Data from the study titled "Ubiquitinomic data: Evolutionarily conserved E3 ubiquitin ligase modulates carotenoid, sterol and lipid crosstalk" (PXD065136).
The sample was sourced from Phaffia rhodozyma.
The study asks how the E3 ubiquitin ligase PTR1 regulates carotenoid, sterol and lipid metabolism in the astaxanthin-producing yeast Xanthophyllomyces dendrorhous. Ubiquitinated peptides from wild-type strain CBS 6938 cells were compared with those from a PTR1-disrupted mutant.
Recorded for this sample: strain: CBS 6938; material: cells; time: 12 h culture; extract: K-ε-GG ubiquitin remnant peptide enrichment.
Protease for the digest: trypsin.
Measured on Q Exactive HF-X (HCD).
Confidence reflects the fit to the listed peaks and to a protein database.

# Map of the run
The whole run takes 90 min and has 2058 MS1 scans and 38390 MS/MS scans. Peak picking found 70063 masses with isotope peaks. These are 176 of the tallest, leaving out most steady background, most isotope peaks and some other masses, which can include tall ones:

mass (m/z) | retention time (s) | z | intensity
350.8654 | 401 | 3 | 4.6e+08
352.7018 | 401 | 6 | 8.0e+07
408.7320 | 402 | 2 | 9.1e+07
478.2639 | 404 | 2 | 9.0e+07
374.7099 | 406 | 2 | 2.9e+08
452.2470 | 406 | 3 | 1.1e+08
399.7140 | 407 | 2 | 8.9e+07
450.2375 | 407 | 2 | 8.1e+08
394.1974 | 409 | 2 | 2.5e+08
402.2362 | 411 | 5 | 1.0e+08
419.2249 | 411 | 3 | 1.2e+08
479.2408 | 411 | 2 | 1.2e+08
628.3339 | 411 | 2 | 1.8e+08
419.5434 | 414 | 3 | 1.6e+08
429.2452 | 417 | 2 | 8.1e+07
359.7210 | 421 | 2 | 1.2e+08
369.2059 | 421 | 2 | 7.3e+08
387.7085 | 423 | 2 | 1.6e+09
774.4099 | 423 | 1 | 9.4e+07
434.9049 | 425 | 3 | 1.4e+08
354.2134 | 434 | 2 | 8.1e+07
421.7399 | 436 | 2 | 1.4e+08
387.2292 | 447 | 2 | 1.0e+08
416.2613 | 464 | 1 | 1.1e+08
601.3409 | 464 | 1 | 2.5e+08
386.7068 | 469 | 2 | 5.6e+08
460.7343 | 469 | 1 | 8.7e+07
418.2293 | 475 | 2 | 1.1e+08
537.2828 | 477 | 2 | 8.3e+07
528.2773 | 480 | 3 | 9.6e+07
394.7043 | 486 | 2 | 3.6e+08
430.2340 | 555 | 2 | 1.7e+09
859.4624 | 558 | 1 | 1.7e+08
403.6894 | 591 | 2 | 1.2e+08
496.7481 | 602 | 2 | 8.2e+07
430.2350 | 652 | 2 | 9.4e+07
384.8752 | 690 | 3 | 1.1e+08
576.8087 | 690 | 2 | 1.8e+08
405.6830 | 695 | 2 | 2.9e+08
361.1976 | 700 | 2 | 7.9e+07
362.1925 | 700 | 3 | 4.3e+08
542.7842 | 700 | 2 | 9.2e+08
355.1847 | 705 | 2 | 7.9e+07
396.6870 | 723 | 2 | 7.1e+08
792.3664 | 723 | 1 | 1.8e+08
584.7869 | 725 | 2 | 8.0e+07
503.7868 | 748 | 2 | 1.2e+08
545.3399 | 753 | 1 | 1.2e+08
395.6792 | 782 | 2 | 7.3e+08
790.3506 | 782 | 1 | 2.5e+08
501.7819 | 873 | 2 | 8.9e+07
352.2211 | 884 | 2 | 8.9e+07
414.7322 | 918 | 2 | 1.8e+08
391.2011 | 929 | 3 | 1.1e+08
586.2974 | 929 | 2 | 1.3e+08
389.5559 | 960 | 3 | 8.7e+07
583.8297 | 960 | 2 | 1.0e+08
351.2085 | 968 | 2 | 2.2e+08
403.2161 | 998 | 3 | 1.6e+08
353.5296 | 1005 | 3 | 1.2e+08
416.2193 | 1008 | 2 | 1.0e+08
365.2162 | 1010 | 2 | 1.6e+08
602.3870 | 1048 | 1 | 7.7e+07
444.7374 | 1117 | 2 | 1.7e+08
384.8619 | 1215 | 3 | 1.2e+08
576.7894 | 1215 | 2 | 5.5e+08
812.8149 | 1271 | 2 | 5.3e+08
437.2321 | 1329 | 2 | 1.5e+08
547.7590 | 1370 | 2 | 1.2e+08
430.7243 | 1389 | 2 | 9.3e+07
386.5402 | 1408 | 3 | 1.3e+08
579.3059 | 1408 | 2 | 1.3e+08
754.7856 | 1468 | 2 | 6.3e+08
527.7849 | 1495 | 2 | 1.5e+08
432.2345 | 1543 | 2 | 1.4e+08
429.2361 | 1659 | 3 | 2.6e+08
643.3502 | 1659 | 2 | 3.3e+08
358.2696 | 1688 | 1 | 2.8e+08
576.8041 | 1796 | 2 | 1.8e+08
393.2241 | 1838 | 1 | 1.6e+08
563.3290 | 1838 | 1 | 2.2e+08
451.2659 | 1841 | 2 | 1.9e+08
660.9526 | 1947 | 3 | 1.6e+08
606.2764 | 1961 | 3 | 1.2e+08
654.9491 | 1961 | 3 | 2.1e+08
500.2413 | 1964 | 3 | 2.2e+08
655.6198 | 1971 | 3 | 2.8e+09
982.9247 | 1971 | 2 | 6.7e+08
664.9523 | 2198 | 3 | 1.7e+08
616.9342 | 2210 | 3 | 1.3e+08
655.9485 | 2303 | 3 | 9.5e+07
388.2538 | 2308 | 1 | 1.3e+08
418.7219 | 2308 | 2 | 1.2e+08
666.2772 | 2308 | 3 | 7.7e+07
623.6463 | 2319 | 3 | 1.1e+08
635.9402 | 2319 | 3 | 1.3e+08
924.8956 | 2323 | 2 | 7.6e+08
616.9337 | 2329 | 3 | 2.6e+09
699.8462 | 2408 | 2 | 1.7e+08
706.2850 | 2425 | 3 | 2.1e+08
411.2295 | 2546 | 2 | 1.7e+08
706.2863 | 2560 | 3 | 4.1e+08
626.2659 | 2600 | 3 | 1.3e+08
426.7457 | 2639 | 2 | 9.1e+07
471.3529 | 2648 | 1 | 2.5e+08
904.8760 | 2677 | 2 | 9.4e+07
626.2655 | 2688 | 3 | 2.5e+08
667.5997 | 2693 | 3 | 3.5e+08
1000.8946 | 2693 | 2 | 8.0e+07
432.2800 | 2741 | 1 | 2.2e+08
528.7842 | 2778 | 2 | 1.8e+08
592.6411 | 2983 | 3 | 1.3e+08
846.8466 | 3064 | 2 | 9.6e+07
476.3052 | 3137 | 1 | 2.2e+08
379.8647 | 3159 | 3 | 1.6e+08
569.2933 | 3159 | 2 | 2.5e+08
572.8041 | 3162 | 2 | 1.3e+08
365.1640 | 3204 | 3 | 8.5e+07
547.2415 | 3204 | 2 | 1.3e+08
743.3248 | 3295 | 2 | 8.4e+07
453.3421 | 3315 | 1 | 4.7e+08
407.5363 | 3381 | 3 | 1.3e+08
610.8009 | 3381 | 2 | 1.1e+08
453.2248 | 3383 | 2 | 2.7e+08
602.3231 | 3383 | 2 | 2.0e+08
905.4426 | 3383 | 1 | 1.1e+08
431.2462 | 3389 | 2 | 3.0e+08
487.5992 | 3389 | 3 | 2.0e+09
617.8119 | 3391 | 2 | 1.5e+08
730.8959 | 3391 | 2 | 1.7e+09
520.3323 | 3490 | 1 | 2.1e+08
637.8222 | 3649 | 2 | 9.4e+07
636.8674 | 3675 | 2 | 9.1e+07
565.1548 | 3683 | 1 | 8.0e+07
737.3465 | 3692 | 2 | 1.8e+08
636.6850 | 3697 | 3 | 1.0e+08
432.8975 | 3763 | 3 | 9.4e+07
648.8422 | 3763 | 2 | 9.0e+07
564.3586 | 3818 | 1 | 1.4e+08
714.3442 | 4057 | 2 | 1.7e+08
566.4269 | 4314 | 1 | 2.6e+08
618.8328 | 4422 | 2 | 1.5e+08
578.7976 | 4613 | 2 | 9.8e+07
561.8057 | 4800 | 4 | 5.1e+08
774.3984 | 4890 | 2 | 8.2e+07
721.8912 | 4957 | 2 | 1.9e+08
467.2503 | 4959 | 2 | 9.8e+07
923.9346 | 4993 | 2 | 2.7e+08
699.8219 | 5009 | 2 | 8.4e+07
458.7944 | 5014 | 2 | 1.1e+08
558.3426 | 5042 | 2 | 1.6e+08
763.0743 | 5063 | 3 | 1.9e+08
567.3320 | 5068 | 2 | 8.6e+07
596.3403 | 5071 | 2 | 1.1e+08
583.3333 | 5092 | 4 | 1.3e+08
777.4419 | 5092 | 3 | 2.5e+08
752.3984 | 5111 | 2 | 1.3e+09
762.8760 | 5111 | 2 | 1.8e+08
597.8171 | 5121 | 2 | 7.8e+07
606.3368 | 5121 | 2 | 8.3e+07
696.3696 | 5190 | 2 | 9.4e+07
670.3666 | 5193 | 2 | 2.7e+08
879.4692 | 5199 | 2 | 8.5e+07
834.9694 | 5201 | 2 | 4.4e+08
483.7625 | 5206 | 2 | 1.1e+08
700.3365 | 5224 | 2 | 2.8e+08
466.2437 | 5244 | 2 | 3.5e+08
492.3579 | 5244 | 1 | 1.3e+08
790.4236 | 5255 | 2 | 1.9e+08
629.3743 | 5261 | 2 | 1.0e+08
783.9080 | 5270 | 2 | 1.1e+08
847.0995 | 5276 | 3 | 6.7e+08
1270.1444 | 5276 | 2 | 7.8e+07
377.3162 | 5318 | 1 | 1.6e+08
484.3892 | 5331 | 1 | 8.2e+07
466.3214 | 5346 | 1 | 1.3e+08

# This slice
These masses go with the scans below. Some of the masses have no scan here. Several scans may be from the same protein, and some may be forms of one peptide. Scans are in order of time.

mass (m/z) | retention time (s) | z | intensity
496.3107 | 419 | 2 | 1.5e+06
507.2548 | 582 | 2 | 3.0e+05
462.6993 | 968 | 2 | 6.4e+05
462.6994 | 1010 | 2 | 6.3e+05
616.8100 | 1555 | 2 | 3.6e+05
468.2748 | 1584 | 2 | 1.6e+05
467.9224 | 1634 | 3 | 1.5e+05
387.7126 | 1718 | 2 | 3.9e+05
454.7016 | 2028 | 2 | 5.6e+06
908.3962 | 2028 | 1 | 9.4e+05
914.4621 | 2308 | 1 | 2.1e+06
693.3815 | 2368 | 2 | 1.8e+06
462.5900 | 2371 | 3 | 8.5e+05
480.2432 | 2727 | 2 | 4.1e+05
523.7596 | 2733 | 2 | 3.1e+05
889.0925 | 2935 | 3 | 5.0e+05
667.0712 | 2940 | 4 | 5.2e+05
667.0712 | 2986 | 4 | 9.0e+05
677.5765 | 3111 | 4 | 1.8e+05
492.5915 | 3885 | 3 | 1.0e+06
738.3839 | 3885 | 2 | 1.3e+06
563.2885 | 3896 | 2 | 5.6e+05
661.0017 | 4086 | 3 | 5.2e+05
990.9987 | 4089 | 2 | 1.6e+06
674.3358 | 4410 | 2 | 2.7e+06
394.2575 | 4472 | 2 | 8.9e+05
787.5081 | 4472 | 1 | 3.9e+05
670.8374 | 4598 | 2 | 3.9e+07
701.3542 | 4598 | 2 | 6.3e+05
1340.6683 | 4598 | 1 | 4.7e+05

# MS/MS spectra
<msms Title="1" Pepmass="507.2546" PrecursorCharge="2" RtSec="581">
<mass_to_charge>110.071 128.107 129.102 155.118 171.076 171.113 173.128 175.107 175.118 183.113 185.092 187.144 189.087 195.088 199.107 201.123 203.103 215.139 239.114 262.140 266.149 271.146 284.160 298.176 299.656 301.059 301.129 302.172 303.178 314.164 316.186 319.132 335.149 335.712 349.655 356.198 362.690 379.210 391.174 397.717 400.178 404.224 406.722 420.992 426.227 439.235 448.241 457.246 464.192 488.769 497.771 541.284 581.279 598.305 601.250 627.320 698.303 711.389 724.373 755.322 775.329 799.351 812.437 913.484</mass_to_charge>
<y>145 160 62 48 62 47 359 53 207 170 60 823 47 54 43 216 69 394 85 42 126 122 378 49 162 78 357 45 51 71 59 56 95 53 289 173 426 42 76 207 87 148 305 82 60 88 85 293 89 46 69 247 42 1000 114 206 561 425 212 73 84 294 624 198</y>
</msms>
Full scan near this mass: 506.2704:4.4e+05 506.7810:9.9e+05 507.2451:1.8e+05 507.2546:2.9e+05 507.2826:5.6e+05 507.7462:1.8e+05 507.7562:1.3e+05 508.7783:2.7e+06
Candidate: TSTPPNGPSR - 90%
From: ATP phosphoribosyltransferase (A0A0F7SEB5, Phaffia rhodozyma)
Fragment annotation: 171.076 [b2-H2O], 175.118 [y1], 189.087 [b2], 262.140 [a3], 314.164 [y6²⁺], 362.690 [y7²⁺], 627.320 [y6], 724.373 [y7]

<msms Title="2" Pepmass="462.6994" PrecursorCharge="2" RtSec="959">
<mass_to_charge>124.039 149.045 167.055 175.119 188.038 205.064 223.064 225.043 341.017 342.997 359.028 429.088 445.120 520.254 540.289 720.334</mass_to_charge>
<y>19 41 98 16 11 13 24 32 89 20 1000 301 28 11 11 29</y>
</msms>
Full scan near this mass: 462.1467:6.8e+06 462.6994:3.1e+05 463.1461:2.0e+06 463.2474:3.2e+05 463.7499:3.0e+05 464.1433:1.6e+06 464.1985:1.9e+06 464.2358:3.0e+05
Candidate: GM[Oxidation]AEVMDR - 90%
From: ATP phosphoribosyltransferase (A0A0F7SEB5, Phaffia rhodozyma)
Fragment annotation: 175.119 [y1], 205.064 [b2], 520.254 [y4], 720.334 [y6]

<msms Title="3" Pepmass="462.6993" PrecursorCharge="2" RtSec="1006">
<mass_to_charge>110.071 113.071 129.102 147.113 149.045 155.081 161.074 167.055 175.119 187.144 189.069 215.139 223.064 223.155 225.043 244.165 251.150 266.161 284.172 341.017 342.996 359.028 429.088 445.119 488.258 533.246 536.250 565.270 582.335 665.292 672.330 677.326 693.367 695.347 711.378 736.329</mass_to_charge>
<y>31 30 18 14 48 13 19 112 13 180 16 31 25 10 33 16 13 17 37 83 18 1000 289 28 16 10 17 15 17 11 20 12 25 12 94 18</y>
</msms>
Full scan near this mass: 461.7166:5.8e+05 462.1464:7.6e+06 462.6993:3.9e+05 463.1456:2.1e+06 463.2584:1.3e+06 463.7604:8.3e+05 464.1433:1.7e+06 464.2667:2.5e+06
Candidate: GMAEVM[Oxidation]DR - 90%
From: ATP phosphoribosyltransferase (A0A0F7SEB5, Phaffia rhodozyma)
Fragment annotation: 161.074 [a2], 175.119 [y1], 189.069 [b2], 536.250 [y4], 665.292 [y5], 672.330 [y6-CH4SO], 736.329 [y6]

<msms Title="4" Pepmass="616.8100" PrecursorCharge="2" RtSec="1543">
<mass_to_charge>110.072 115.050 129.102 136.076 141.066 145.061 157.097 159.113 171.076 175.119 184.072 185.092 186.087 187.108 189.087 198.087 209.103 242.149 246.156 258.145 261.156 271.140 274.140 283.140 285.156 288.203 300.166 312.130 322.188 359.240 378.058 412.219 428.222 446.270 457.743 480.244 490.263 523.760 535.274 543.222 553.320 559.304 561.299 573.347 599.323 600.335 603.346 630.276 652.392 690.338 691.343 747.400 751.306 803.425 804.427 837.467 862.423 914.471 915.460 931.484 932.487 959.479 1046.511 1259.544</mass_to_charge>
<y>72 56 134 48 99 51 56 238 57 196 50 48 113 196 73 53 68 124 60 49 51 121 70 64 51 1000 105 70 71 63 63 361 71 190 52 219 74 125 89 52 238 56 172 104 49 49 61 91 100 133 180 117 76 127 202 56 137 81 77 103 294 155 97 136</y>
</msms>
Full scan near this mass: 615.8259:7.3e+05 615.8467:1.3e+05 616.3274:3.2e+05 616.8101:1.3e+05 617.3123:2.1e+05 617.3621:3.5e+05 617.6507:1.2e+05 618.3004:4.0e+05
Candidate: SVSPDGSLAASGGK - 99%
From: G protein beta subunit-like protein (A0A0F7SLI5, Phaffia rhodozyma)
Fragment annotation: 129.102 [y1-H2O], 159.113 [a2], 187.108 [b2], 258.145 [GSL internal], 261.156 [y3], 274.140 [b3], 480.244 [y11²⁺], 490.263 [y6], 523.760 [y12²⁺], 603.346 [y7], 630.276 [b7], 747.400 [y9], 862.423 [y10], 959.479 [y11], 1046.511 [y12]

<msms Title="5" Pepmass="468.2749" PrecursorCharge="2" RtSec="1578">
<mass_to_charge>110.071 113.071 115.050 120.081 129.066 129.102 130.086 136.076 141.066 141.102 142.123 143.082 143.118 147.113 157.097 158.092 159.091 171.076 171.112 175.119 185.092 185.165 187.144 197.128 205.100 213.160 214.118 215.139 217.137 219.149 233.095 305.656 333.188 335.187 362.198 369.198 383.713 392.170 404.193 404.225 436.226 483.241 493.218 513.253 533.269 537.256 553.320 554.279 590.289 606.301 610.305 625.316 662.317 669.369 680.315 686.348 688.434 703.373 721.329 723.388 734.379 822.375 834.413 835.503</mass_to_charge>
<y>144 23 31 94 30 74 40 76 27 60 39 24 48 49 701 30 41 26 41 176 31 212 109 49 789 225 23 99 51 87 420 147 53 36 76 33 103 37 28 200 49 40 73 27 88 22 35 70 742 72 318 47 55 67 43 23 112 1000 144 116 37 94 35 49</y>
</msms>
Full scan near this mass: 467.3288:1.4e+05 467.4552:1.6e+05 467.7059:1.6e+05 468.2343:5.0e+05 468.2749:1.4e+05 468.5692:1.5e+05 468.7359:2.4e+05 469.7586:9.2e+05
Candidate: LVLPNSHR - 55%
From: U3 small nucleolar ribonucleoprotein protein IMP4 (A0A0F7SRR1, Phaffia rhodozyma), if the peptide is right
Fragment annotation: 110.071 [imm H], 158.092 [y1-NH3], 175.119 [y1], 185.165 [a2], 213.160 [b2], 305.656 [y5²⁺], 362.198 [y6²⁺], 513.253 [y4], 610.305 [y5], 723.388 [y6]

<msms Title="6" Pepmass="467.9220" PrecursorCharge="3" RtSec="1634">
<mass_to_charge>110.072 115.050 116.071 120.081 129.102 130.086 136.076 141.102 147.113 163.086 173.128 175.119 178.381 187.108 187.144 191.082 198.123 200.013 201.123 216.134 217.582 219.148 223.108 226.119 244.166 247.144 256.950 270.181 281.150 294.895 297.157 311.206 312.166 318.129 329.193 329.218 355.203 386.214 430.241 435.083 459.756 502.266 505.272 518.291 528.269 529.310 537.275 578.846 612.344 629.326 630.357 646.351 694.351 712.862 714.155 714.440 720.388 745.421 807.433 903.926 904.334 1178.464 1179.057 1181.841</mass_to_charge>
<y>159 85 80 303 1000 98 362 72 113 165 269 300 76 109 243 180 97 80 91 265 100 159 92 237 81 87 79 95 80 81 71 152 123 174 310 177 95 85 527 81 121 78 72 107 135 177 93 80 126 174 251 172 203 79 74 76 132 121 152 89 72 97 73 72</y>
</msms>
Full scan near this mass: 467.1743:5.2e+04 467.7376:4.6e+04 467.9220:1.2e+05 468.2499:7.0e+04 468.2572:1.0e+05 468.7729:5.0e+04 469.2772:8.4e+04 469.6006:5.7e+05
Candidate: SKLPQAM[Oxidation]TVTPGR - 99%
From: ATP phosphoribosyltransferase (A0A0F7SEB5, Phaffia rhodozyma)
Fragment annotation: 175.119 [y1], 198.123 [b2-H2O], 216.134 [b2], 297.157 [PQA internal], 311.206 [b3-H2O], 312.166 [y3-NH3], 329.193 [y3], 329.218 [b3], 430.241 [y4], 505.272 [y10-CH4SO²⁺], 528.269 [y10-H2O²⁺], 529.310 [y5], 537.275 [y10²⁺], 612.344 [y6-H2O], 630.357 [y6]

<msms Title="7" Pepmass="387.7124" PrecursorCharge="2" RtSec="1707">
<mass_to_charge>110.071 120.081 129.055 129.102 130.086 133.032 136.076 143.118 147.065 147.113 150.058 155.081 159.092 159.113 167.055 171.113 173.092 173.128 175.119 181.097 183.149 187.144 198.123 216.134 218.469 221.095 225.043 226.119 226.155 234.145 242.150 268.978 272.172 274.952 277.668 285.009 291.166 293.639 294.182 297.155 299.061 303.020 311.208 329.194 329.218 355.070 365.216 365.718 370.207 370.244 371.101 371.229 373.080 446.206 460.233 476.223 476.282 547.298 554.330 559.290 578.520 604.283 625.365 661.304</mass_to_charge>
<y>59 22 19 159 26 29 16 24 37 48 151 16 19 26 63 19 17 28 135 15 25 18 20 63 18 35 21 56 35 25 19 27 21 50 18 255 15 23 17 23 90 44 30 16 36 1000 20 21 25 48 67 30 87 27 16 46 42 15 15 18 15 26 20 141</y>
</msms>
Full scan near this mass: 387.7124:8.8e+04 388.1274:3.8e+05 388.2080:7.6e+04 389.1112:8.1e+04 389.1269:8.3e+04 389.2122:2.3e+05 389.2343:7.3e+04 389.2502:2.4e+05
Candidate: no reliable match

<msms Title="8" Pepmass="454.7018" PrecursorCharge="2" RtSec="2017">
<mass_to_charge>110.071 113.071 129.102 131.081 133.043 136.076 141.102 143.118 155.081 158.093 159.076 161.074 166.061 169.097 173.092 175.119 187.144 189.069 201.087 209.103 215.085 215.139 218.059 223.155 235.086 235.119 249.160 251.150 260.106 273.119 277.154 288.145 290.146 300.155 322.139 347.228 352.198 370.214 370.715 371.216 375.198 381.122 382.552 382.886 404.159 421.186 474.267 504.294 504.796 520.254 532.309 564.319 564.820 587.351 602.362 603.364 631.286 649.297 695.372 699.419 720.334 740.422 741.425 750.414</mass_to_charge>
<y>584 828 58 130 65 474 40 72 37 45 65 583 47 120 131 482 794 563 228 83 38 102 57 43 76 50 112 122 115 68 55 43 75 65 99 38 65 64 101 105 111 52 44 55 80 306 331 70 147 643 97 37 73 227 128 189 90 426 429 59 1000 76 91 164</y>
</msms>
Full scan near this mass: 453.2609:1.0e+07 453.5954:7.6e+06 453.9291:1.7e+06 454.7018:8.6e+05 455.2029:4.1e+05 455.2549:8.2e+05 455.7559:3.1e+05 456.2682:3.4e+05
Relative to scan 3, this peptide measures about 16.00 Da lighter. The peaks in common include that scan's b2 and y1. Moved by the same mass: that scan's y4 to 520.254, y5 to 649.297, y6 to 720.334.
Candidate: GMAEVMDR - 99%
From: ATP phosphoribosyltransferase (A0A0F7SEB5, Phaffia rhodozyma)
Fragment annotation: 158.093 [y1-NH3], 161.074 [a2], 175.119 [y1], 189.069 [b2], 260.106 [b3], 273.119 [y2-NH3], 290.146 [y2], 300.155 [AEV internal], 404.159 [y3-NH3], 421.186 [y3], 520.254 [y4], 631.286 [y5-H2O], 649.297 [y5], 720.334 [y6]

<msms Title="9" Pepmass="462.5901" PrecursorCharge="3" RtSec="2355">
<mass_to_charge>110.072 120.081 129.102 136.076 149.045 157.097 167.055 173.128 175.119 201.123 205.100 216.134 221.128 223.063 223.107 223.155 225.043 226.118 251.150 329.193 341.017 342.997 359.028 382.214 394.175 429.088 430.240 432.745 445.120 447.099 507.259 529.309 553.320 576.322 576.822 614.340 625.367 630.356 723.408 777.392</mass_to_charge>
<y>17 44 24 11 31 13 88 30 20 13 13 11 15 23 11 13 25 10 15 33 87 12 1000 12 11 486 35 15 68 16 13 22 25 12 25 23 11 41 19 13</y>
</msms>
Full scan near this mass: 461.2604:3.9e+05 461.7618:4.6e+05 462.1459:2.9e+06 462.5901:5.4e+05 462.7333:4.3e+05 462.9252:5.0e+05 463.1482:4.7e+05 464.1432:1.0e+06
Compared with scan 6, the neutral mass is about 16.00 Da lighter. Recurring here: that scan's b2, y1, y3, y4, y5 and y6.
Candidate: SKLPQAMTVTPGR - 90%
From: ATP phosphoribosyltransferase (A0A0F7SEB5, Phaffia rhodozyma)
Fragment annotation: 175.119 [y1], 216.134 [b2], 329.193 [y3], 430.240 [y4], 529.309 [y5], 625.367 [b6], 630.356 [y6]

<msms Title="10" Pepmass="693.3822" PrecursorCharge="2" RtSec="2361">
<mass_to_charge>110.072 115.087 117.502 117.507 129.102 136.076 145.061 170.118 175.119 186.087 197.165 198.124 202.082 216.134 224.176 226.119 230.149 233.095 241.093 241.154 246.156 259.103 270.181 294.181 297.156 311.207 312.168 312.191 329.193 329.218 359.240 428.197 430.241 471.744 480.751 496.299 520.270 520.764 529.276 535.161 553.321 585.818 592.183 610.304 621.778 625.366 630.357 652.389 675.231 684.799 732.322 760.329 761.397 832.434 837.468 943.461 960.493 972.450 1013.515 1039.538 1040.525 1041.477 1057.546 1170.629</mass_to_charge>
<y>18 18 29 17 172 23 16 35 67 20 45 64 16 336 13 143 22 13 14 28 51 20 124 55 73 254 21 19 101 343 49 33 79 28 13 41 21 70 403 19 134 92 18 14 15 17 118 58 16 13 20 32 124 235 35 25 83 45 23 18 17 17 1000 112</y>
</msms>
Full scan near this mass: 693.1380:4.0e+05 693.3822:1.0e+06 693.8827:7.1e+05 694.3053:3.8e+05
The same neutral mass as scan 9, at another charge and at about the same time. Recurring here: scan 9's b2, b6, y1, y3, y4 and y6.
Candidate: SKLPQAMTVTPGR - 99%
From: ATP phosphoribosyltransferase (A0A0F7SEB5, Phaffia rhodozyma)
Fragment annotation: 175.119 [y1], 198.124 [b2-H2O], 216.134 [b2], 226.119 [PQ internal], 233.095 [MT internal], 297.156 [PQA internal], 311.207 [b3-H2O], 312.168 [y3-NH3], 312.191 [b3-NH3], 329.193 [y3], 329.218 [b3], 428.197 [PQAM internal], 430.241 [y4], 471.744 [y9-H2O²⁺], 480.751 [y9²⁺], 520.270 [y10-H2O²⁺], 520.764 [y10-NH3²⁺], 529.276 [y10²⁺], 585.818 [y11²⁺], 625.366 [b6], 630.357 [y6], 761.397 [y7], 832.434 [y8], 943.461 [y9-NH3], 960.493 [y9], 1039.538 [y10-H2O], 1057.546 [y10], 1170.629 [y11]

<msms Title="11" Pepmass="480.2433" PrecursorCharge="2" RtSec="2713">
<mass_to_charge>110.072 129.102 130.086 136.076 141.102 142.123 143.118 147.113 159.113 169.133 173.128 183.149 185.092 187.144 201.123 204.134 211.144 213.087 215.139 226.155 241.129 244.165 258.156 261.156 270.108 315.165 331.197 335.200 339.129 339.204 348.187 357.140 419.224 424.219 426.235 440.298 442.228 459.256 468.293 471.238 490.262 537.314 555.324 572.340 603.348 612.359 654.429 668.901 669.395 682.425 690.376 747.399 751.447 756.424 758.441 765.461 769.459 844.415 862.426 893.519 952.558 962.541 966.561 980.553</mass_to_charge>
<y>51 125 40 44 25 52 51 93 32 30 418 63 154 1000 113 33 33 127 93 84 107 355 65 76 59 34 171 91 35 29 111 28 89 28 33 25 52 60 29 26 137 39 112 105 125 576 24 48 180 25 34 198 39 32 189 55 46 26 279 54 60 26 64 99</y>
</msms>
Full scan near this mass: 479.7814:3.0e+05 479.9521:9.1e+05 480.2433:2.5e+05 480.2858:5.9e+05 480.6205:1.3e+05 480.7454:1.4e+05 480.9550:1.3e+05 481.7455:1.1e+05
Compared with scan 4, the neutral mass is about 273.13 Da lighter. The peaks in common include scan 4's y3, y6, y7, y9 and y10. Shifted by that mass: scan 4's b7 to 357.140 (b4 here).
Candidate: PDGSLAASGGK - 99%
From: G protein beta subunit-like protein (A0A0F7SLI5, Phaffia rhodozyma)
Fragment annotation: 129.102 [y1-H2O], 130.086 [y1-NH3], 147.113 [y1], 185.092 [a2], 204.134 [y2], 213.087 [b2], 261.156 [y3], 270.108 [b3], 339.129 [b4-H2O], 348.187 [y4], 357.140 [b4], 419.224 [y5], 471.238 [prec-H2O²⁺], 490.262 [y6], 603.348 [y7], 690.376 [y8], 747.399 [y9], 844.415 [y10-H2O], 862.426 [y10]

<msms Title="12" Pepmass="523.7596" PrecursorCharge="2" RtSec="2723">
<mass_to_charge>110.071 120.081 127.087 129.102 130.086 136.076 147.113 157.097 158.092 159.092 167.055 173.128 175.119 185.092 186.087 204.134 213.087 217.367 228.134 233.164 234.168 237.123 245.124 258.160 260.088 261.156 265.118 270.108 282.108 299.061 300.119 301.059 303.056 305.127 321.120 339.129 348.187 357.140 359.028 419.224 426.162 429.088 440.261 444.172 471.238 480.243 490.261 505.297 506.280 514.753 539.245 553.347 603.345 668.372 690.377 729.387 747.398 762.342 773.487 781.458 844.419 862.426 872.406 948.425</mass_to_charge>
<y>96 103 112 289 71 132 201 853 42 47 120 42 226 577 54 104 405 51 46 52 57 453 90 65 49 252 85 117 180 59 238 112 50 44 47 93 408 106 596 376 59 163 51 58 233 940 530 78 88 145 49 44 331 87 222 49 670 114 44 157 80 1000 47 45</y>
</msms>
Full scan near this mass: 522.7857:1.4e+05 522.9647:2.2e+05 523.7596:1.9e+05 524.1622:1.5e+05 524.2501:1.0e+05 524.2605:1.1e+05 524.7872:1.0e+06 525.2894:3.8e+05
Compared with scan 11, this peptide measures about 87.03 Da heavier. Shared peaks include scan 11's y3, y4, y5, y6, y7, y8, y9 and y10. Shifted by that mass: scan 11's b2 to 300.119 (b3 here), b3 to 357.140 (b4 here), b4 to 444.172 (b5 here).
Candidate: SPDGSLAASGGK - 99%
From: G protein beta subunit-like protein (A0A0F7SLI5, Phaffia rhodozyma)
Fragment annotation: 129.102 [y1-H2O], 130.086 [y1-NH3], 147.113 [y1], 157.097 [a2], 185.092 [b2], 204.134 [y2], 213.087 [PD internal], 237.123 [y6-NH3²⁺], 260.088 [DGS internal], 261.156 [y3], 270.108 [PDG internal], 282.108 [b3-H2O], 300.119 [b3], 339.129 [b4-H2O], 348.187 [y4], 357.140 [b4], 419.224 [y5], 426.162 [b5-H2O], 444.172 [b5], 471.238 [y11-H2O²⁺], 480.243 [y11²⁺], 490.261 [y6], 514.753 [prec-H2O²⁺], 539.245 [b6-H2O], 603.345 [y7], 690.377 [y8], 729.387 [y9-H2O], 747.398 [y9], 844.419 [y10-H2O], 862.426 [y10]

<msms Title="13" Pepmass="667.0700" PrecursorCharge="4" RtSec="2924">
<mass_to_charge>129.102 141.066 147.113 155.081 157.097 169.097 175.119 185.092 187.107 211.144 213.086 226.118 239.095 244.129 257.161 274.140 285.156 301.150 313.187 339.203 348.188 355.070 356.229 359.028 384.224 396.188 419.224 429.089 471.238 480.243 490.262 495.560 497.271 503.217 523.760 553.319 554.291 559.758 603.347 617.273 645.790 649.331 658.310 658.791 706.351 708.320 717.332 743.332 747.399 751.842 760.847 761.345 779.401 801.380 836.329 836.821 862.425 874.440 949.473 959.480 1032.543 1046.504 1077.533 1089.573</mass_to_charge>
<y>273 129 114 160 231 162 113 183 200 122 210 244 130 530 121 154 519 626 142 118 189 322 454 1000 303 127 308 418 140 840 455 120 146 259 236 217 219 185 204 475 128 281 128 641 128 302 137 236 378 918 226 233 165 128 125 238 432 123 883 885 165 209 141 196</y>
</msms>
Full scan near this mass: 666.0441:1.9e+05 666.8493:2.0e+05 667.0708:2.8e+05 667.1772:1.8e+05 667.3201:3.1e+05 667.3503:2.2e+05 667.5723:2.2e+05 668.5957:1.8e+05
Against scan 4, the neutral mass is about 1432.65 Da heavier. The peaks in common include that scan's y6, y7, y9, y10, y11, y11²⁺, y12 and y12²⁺.
Candidate: TNHHGHTGYIN[Deamidated]TVSVSPDGSLAASGGK - 95%
From: G protein beta subunit-like protein (A0A0F7SLI5, Phaffia rhodozyma)
Fragment annotation: 129.102 [y1-H2O], 147.113 [y1], 157.097 [SP-CO internal], 185.092 [SP internal], 187.107 [y2-NH3], 213.086 [PD internal], 244.129 [y3-NH3], 274.140 [SVS internal], 348.188 [y4], 419.224 [y5], 471.238 [y11-H2O²⁺], 480.243 [y11²⁺], 490.262 [y6], 503.217 [b9²⁺], 523.760 [y12²⁺], 559.758 [b10²⁺], 603.347 [y7], 617.273 [b11²⁺], 658.791 [b12-H2O²⁺], 708.320 [b13-H2O²⁺], 717.332 [b13²⁺], 747.399 [y9], 751.842 [b14-H2O²⁺], 760.847 [b14²⁺], 761.345 [b14²⁺ iso1], 801.380 [b15-H2O²⁺], 862.425 [y10], 959.480 [y11], 1046.504 [y12]

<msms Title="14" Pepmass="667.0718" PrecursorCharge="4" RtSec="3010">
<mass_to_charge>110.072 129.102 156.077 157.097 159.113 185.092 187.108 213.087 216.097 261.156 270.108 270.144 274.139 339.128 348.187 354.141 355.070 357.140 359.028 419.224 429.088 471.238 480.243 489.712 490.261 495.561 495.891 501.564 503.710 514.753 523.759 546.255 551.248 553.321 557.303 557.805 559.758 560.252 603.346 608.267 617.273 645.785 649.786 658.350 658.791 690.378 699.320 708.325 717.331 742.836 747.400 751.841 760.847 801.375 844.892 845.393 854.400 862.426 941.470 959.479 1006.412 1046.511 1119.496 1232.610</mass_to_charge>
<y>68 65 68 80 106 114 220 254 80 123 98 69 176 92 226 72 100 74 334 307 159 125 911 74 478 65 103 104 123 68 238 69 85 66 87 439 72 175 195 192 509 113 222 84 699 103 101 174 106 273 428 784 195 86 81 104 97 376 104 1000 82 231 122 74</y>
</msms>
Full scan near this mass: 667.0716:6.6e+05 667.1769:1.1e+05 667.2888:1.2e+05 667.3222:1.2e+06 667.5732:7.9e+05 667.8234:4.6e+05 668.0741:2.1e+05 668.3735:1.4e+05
The same precursor as scan 13. A modification may sit on another residue here, which would move the fragments between the two sites. Shared peaks include that scan's y6, y7, y9, y10, y11, y11²⁺, y12 and y12²⁺.
Candidate: TN[Deamidated]HHGHTGYINTVSVSPDGSLAASGGK - 90%
From: G protein beta subunit-like protein (A0A0F7SLI5, Phaffia rhodozyma)
Fragment annotation: 110.072 [imm H], 129.102 [y1-H2O], 157.097 [SP-CO internal], 185.092 [SP internal], 187.108 [y2-NH3], 213.087 [PD internal], 216.097 [NT internal], 261.156 [y3], 270.108 [PDG internal], 274.139 [SVS internal], 348.187 [y4], 354.141 [b3], 357.140 [SPDG internal], 419.224 [y5], 471.238 [y11-H2O²⁺], 480.243 [y11²⁺], 490.261 [y6], 503.710 [b9²⁺], 514.753 [y12-H2O²⁺], 523.759 [y12²⁺], 551.248 [b10-H2O²⁺], 560.252 [b10²⁺], 603.346 [y7], 608.267 [b11-H2O²⁺], 617.273 [b11²⁺], 658.791 [b12-H2O²⁺], 690.378 [y8], 708.325 [b13-H2O²⁺], 717.331 [b13²⁺], 747.400 [y9], 751.841 [b14-H2O²⁺], 760.847 [b14²⁺], 801.375 [b15-H2O²⁺], 844.892 [b16-H2O²⁺], 845.393 [y10-NH3], 862.426 [y10], 941.470 [y11-H2O], 959.479 [y11], 1006.412 [b9], 1046.511 [y12], 1119.496 [b10], 1232.610 [y14]

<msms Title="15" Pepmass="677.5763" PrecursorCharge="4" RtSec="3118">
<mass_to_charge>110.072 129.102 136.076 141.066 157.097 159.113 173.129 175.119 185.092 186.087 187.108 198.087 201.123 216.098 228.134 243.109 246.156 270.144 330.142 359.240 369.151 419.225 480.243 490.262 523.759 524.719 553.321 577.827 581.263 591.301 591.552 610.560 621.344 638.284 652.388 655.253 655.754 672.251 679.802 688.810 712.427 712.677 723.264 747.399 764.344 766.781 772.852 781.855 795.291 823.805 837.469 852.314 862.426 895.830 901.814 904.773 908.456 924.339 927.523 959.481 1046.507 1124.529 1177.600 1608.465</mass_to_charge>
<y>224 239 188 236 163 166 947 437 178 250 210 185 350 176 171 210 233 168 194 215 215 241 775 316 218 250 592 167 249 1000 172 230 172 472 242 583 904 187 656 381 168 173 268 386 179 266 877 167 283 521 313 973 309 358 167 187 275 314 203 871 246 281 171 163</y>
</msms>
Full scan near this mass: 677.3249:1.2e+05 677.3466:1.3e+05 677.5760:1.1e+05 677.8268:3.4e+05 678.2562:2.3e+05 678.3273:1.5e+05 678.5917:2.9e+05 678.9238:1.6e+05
Candidate: unknown

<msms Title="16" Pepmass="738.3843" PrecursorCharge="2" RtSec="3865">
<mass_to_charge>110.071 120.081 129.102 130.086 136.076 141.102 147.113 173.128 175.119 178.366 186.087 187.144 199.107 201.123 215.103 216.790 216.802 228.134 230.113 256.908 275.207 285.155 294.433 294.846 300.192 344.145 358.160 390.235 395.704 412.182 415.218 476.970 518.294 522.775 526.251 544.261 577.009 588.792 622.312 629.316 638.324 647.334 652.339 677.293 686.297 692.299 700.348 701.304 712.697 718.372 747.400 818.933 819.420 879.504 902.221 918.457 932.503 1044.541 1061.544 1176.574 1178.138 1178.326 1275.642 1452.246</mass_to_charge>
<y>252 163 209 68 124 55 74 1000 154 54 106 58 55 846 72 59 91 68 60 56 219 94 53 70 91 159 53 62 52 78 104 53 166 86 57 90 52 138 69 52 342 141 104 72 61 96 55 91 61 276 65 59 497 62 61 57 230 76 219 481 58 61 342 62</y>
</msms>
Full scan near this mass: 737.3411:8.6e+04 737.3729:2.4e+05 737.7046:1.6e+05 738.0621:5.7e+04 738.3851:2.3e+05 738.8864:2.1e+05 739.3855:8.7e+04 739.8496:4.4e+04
Candidate: SIVDELTAEGADKK - 99%
From: G protein beta subunit-like protein (A0A0F7SLI5, Phaffia rhodozyma)
Fragment annotation: 129.102 [y1-H2O], 130.086 [y1-NH3], 147.113 [y1], 173.128 [a2], 201.123 [b2], 215.103 [VD internal], 275.207 [y2], 300.192 [b3], 344.145 [VDE internal], 358.160 [DEL internal], 390.235 [y3], 415.218 [b4], 518.294 [y5], 526.251 [b5-H2O], 544.261 [b5], 588.792 [y11²⁺], 638.324 [y12²⁺], 647.334 [y6], 718.372 [y7], 819.420 [y8], 932.503 [y9], 1061.544 [y10], 1176.574 [y11], 1275.642 [y12]

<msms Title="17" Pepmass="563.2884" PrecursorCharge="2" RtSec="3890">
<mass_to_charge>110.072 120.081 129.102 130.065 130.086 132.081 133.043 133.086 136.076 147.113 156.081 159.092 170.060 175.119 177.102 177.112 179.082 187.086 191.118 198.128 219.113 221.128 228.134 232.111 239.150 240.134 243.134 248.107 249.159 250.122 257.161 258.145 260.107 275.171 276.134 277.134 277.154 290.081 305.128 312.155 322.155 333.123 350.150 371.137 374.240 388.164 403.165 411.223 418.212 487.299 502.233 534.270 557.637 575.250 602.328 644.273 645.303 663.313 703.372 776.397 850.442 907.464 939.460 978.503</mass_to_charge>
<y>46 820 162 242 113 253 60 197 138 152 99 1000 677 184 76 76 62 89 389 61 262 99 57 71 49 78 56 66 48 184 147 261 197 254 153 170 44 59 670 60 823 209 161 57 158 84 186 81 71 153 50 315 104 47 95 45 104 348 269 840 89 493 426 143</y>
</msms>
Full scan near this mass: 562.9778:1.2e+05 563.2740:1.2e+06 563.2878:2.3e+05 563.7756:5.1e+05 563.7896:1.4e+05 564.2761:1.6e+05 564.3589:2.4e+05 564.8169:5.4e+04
Candidate: FAGFTDNVVR - 99%
From: G protein beta subunit-like protein (A0A0F7SLI5, Phaffia rhodozyma)
Fragment annotation: 120.081 [imm F], 175.119 [y1], 191.118 [a2], 219.113 [b2], 257.161 [y2-NH3], 276.134 [b3], 487.299 [y4], 602.328 [y5], 703.372 [y6], 850.442 [y7], 907.464 [y8], 978.503 [y9]

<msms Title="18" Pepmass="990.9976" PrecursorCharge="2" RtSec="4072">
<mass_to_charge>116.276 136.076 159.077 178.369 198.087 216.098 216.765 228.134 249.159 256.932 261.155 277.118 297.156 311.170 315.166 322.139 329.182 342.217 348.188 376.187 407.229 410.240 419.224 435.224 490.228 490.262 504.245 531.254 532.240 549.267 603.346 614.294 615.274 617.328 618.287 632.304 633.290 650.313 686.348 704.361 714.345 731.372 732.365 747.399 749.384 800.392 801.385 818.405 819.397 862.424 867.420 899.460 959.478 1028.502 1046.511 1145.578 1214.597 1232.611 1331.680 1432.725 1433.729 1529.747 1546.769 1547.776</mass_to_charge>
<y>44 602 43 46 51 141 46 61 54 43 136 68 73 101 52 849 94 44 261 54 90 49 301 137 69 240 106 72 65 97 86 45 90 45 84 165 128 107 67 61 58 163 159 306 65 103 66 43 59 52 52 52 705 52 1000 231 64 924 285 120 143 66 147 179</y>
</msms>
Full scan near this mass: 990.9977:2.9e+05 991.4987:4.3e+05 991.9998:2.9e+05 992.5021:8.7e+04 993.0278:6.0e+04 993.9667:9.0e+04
Against scan 4, the neutral mass is about 748.38 Da heavier. Recurring here: scan 4's y3, y6, y7, y9, y10, y11 and y12.
Candidate: TGYINTVSVSPDGSLAASGGK - 99%
From: G protein beta subunit-like protein (A0A0F7SLI5, Phaffia rhodozyma)
Fragment annotation: 136.076 [imm Y], 159.077 [b2], 198.087 [NT-H2O internal], 216.098 [NT internal], 228.134 [IN internal], 261.155 [y3], 297.156 [NTV-H2O internal], 311.170 [INT-H2O internal], 315.166 [NTV internal], 322.139 [b3], 329.182 [INT internal], 348.188 [y4], 407.229 [a4], 419.224 [y5], 435.224 [b4], 490.262 [y6], 531.254 [b5-H2O], 532.240 [b5-NH3], 549.267 [b5], 603.346 [y7], 632.304 [b6-H2O], 633.290 [b6-NH3], 650.313 [b6], 731.372 [b7-H2O], 747.399 [y9], 749.384 [b7], 818.405 [b8-H2O], 862.424 [y10], 959.478 [y11], 1028.502 [y12-H2O], 1046.511 [y12], 1145.578 [y13], 1214.597 [y14-H2O], 1232.611 [y14], 1331.680 [y15], 1432.725 [y16], 1433.729 [y16 iso1], 1529.747 [y17-NH3], 1546.769 [y17], 1547.776 [y17 iso1]

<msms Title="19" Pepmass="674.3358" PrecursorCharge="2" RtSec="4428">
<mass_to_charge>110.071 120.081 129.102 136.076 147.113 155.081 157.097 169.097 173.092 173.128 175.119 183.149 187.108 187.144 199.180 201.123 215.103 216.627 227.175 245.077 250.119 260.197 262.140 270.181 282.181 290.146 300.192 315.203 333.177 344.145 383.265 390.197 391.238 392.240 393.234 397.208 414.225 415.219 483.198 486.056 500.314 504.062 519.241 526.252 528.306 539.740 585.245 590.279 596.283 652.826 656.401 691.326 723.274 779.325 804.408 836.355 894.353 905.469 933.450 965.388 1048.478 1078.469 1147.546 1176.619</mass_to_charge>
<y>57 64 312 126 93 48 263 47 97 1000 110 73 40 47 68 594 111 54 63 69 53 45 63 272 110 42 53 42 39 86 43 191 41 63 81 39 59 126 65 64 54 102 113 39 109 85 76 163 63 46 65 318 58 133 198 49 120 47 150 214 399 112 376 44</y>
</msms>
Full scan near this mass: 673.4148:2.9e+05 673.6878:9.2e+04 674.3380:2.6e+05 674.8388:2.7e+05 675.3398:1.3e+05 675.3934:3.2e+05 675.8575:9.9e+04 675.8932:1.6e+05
Compared with scan 16, this peptide measures about 128.10 Da lighter. The peaks in common include scan 16's b2, b3, b4 and y1. Moved by the same mass: that scan's y3 to 262.140 (y2 here), y5 to 390.197 (y4 here), y6 to 519.241 (y5 here), y7 to 590.279 (y6 here), y8 to 691.326 (y7 here).
Candidate: SIVDELTAEGADK - 99%
From: G protein beta subunit-like protein (A0A0F7SLI5, Phaffia rhodozyma)
Fragment annotation: 129.102 [y1-H2O], 147.113 [y1], 155.081 [TA-H2O internal], 173.092 [TA internal], 173.128 [a2], 187.108 [VD-CO internal], 201.123 [b2], 215.103 [VD internal], 245.077 [DE internal], 262.140 [y2], 282.181 [b3-H2O], 300.192 [b3], 333.177 [y3], 344.145 [VDE internal], 390.197 [y4], 397.208 [b4-H2O], 415.219 [b4], 519.241 [y5], 526.252 [b5-H2O], 590.279 [y6], 691.326 [y7], 804.408 [y8], 933.450 [y9], 1048.478 [y10], 1147.546 [y11]

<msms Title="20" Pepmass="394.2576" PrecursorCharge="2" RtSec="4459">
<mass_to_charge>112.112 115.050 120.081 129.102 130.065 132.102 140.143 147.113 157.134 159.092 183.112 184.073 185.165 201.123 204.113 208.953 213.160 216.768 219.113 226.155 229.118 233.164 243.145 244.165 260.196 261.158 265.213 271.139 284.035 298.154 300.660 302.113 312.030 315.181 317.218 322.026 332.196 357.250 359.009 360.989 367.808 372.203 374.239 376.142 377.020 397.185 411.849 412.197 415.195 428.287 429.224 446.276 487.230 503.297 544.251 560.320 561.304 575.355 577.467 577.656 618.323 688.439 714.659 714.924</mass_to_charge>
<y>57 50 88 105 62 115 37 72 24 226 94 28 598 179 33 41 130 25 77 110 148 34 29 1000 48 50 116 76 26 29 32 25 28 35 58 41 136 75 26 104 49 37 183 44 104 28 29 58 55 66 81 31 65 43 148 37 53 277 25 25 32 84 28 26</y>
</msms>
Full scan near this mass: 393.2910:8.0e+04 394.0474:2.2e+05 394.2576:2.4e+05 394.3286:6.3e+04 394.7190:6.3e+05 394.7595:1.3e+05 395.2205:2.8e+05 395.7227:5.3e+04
Candidate: VLFAIPK - 99%
From: ATP phosphoribosyltransferase (A0A0F7SEB5, Phaffia rhodozyma)
Fragment annotation: 120.081 [imm F], 129.102 [y1-H2O], 147.113 [y1], 185.165 [a2], 213.160 [b2], 219.113 [FA internal], 226.155 [y2-H2O], 233.164 [LF-CO internal], 244.165 [y2], 261.158 [LF internal], 332.196 [LFA internal], 357.250 [y3], 428.287 [y4], 575.355 [y5], 688.439 [y6]

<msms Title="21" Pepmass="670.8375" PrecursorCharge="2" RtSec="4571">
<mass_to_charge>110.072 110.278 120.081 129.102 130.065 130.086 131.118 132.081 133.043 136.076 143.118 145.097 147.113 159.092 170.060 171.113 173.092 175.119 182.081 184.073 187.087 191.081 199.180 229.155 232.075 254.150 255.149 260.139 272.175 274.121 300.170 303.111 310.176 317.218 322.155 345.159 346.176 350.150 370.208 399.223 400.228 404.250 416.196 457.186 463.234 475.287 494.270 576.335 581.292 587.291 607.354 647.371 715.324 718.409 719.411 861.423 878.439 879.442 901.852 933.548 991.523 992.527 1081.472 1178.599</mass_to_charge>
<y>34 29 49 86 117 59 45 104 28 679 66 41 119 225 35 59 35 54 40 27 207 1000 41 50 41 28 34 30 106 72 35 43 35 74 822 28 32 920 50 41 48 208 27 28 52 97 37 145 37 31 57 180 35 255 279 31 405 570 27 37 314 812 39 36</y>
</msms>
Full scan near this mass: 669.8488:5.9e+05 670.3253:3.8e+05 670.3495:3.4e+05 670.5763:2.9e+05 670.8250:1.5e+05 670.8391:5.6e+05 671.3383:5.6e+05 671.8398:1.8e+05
Candidate: YWLC[Carbamidomethyl]AATASGIK - 99%
From: G protein beta subunit-like protein (A0A0F7SLI5, Phaffia rhodozyma)
Fragment annotation: 129.102 [y1-H2O], 130.086 [y1-NH3], 133.043 [imm C(cam)], 136.076 [imm Y], 143.118 [GI-CO internal], 145.097 [AT-CO internal], 147.113 [y1], 159.092 [imm W], 171.113 [GI internal], 173.092 [AT internal], 232.075 [C[Carbamidomethyl]A internal], 272.175 [WL-CO internal], 274.121 [LC[Carbamidomethyl] internal], 300.170 [WL internal], 303.111 [C[Carbamidomethyl]AA internal], 317.218 [y3], 322.155 [a2], 345.159 [LC[Carbamidomethyl]A internal], 350.150 [b2], 404.250 [y4], 416.196 [LC[Carbamidomethyl]AA internal], 463.234 [b3], 475.287 [y5], 576.335 [y6], 647.371 [y7], 718.409 [y8], 878.439 [y9], 991.523 [y10], 1081.472 [b10]

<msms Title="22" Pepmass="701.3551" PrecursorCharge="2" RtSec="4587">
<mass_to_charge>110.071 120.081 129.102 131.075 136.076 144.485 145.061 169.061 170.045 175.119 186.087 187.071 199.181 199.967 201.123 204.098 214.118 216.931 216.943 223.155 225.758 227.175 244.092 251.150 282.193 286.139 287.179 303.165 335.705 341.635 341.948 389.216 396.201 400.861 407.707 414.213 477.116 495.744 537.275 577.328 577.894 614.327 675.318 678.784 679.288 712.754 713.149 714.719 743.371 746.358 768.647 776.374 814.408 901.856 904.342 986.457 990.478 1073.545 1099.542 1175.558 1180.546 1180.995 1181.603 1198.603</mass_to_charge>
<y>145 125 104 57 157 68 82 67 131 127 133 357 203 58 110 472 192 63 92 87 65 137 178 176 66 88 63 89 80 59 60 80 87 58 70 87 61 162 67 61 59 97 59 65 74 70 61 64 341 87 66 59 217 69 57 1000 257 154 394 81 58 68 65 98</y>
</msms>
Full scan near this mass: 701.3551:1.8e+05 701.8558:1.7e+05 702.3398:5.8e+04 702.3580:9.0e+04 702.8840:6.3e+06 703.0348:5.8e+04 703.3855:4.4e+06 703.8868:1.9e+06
Candidate: HLYSLEAGDIVNA - 99%
From: G protein beta subunit-like protein (A0A0F7SLI5, Phaffia rhodozyma)
Fragment annotation: 110.071 [imm H], 136.076 [imm Y], 186.087 [y2-H2O], 187.071 [y2-NH3], 201.123 [SL internal], 204.098 [y2], 214.118 [VN internal], 223.155 [a2], 244.092 [AGD internal], 251.150 [b2], 286.139 [y3-NH3], 303.165 [y3], 396.201 [b3-H2O], 407.707 [b7²⁺], 414.213 [b3], 614.327 [b5], 743.371 [b6], 814.408 [b7], 986.457 [b9], 1099.542 [b10], 1198.603 [b11]

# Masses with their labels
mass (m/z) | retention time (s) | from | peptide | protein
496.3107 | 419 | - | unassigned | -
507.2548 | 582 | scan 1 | TSTPPNGPSR | ATP phosphoribosyltransferase (A0A0F7SEB5)
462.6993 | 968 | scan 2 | GM[Oxidation]AEVMDR | ATP phosphoribosyltransferase (A0A0F7SEB5)
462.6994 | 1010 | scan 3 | GMAEVM[Oxidation]DR | ATP phosphoribosyltransferase (A0A0F7SEB5)
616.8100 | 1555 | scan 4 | SVSPDGSLAASGGK | G protein beta subunit-like protein (A0A0F7SLI5)
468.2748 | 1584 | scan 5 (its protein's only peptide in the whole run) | LVLPNSHR (uncertain) | U3 small nucleolar ribonucleoprotein protein IMP4 (A0A0F7SRR1), if the peptide is right (rests on one peptide)
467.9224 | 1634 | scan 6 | SKLPQAM[Oxidation]TVTPGR | ATP phosphoribosyltransferase (A0A0F7SEB5)
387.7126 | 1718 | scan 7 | unassigned | -
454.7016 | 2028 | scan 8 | GMAEVMDR | ATP phosphoribosyltransferase (A0A0F7SEB5)
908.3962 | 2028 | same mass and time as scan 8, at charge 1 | GMAEVMDR | ATP phosphoribosyltransferase (A0A0F7SEB5)
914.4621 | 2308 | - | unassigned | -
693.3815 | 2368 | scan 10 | SKLPQAMTVTPGR | ATP phosphoribosyltransferase (A0A0F7SEB5)
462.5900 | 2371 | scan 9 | SKLPQAMTVTPGR | ATP phosphoribosyltransferase (A0A0F7SEB5)
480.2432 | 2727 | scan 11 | PDGSLAASGGK | G protein beta subunit-like protein (A0A0F7SLI5)
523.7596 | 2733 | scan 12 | SPDGSLAASGGK | G protein beta subunit-like protein (A0A0F7SLI5)
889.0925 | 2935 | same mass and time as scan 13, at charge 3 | TNHHGHTGYIN[Deamidated]TVSVSPDGSLAASGGK | G protein beta subunit-like protein (A0A0F7SLI5)
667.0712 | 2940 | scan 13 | TNHHGHTGYIN[Deamidated]TVSVSPDGSLAASGGK | G protein beta subunit-like protein (A0A0F7SLI5)
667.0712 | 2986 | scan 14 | TN[Deamidated]HHGHTGYINTVSVSPDGSLAASGGK | G protein beta subunit-like protein (A0A0F7SLI5)
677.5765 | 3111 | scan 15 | unassigned | -
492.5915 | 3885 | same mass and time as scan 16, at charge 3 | SIVDELTAEGADKK | G protein beta subunit-like protein (A0A0F7SLI5)
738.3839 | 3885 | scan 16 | SIVDELTAEGADKK | G protein beta subunit-like protein (A0A0F7SLI5)
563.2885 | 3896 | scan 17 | FAGFTDNVVR | G protein beta subunit-like protein (A0A0F7SLI5)
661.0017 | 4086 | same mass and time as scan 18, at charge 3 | TGYINTVSVSPDGSLAASGGK | G protein beta subunit-like protein (A0A0F7SLI5)
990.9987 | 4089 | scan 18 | TGYINTVSVSPDGSLAASGGK | G protein beta subunit-like protein (A0A0F7SLI5)
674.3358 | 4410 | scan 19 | SIVDELTAEGADK | G protein beta subunit-like protein (A0A0F7SLI5)
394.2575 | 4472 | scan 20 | VLFAIPK | ATP phosphoribosyltransferase (A0A0F7SEB5)
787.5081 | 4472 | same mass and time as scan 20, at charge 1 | VLFAIPK | ATP phosphoribosyltransferase (A0A0F7SEB5)
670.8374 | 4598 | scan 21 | YWLC[Carbamidomethyl]AATASGIK | G protein beta subunit-like protein (A0A0F7SLI5)
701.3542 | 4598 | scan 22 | HLYSLEAGDIVNA | G protein beta subunit-like protein (A0A0F7SLI5)
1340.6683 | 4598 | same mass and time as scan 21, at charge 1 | YWLC[Carbamidomethyl]AATASGIK | G protein beta subunit-like protein (A0A0F7SLI5)

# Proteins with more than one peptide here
- Scans 1, 2, 3, 6, 8, 9, 10 and 20: 4 peptides of ATP phosphoribosyltransferase (A0A0F7SEB5, Phaffia rhodozyma). These scans cover residues 2-11, 31-37, 265-277 and 301-308 of its 327 residues.
- Scans 4, 11, 12, 13, 14, 16, 17, 18, 19, 21 and 22: 10 peptides of G protein beta subunit-like protein (A0A0F7SLI5, Phaffia rhodozyma). These scans cover residues 215-241, 255-267, 275-286, 294-307 and 323-332 of its 337 residues.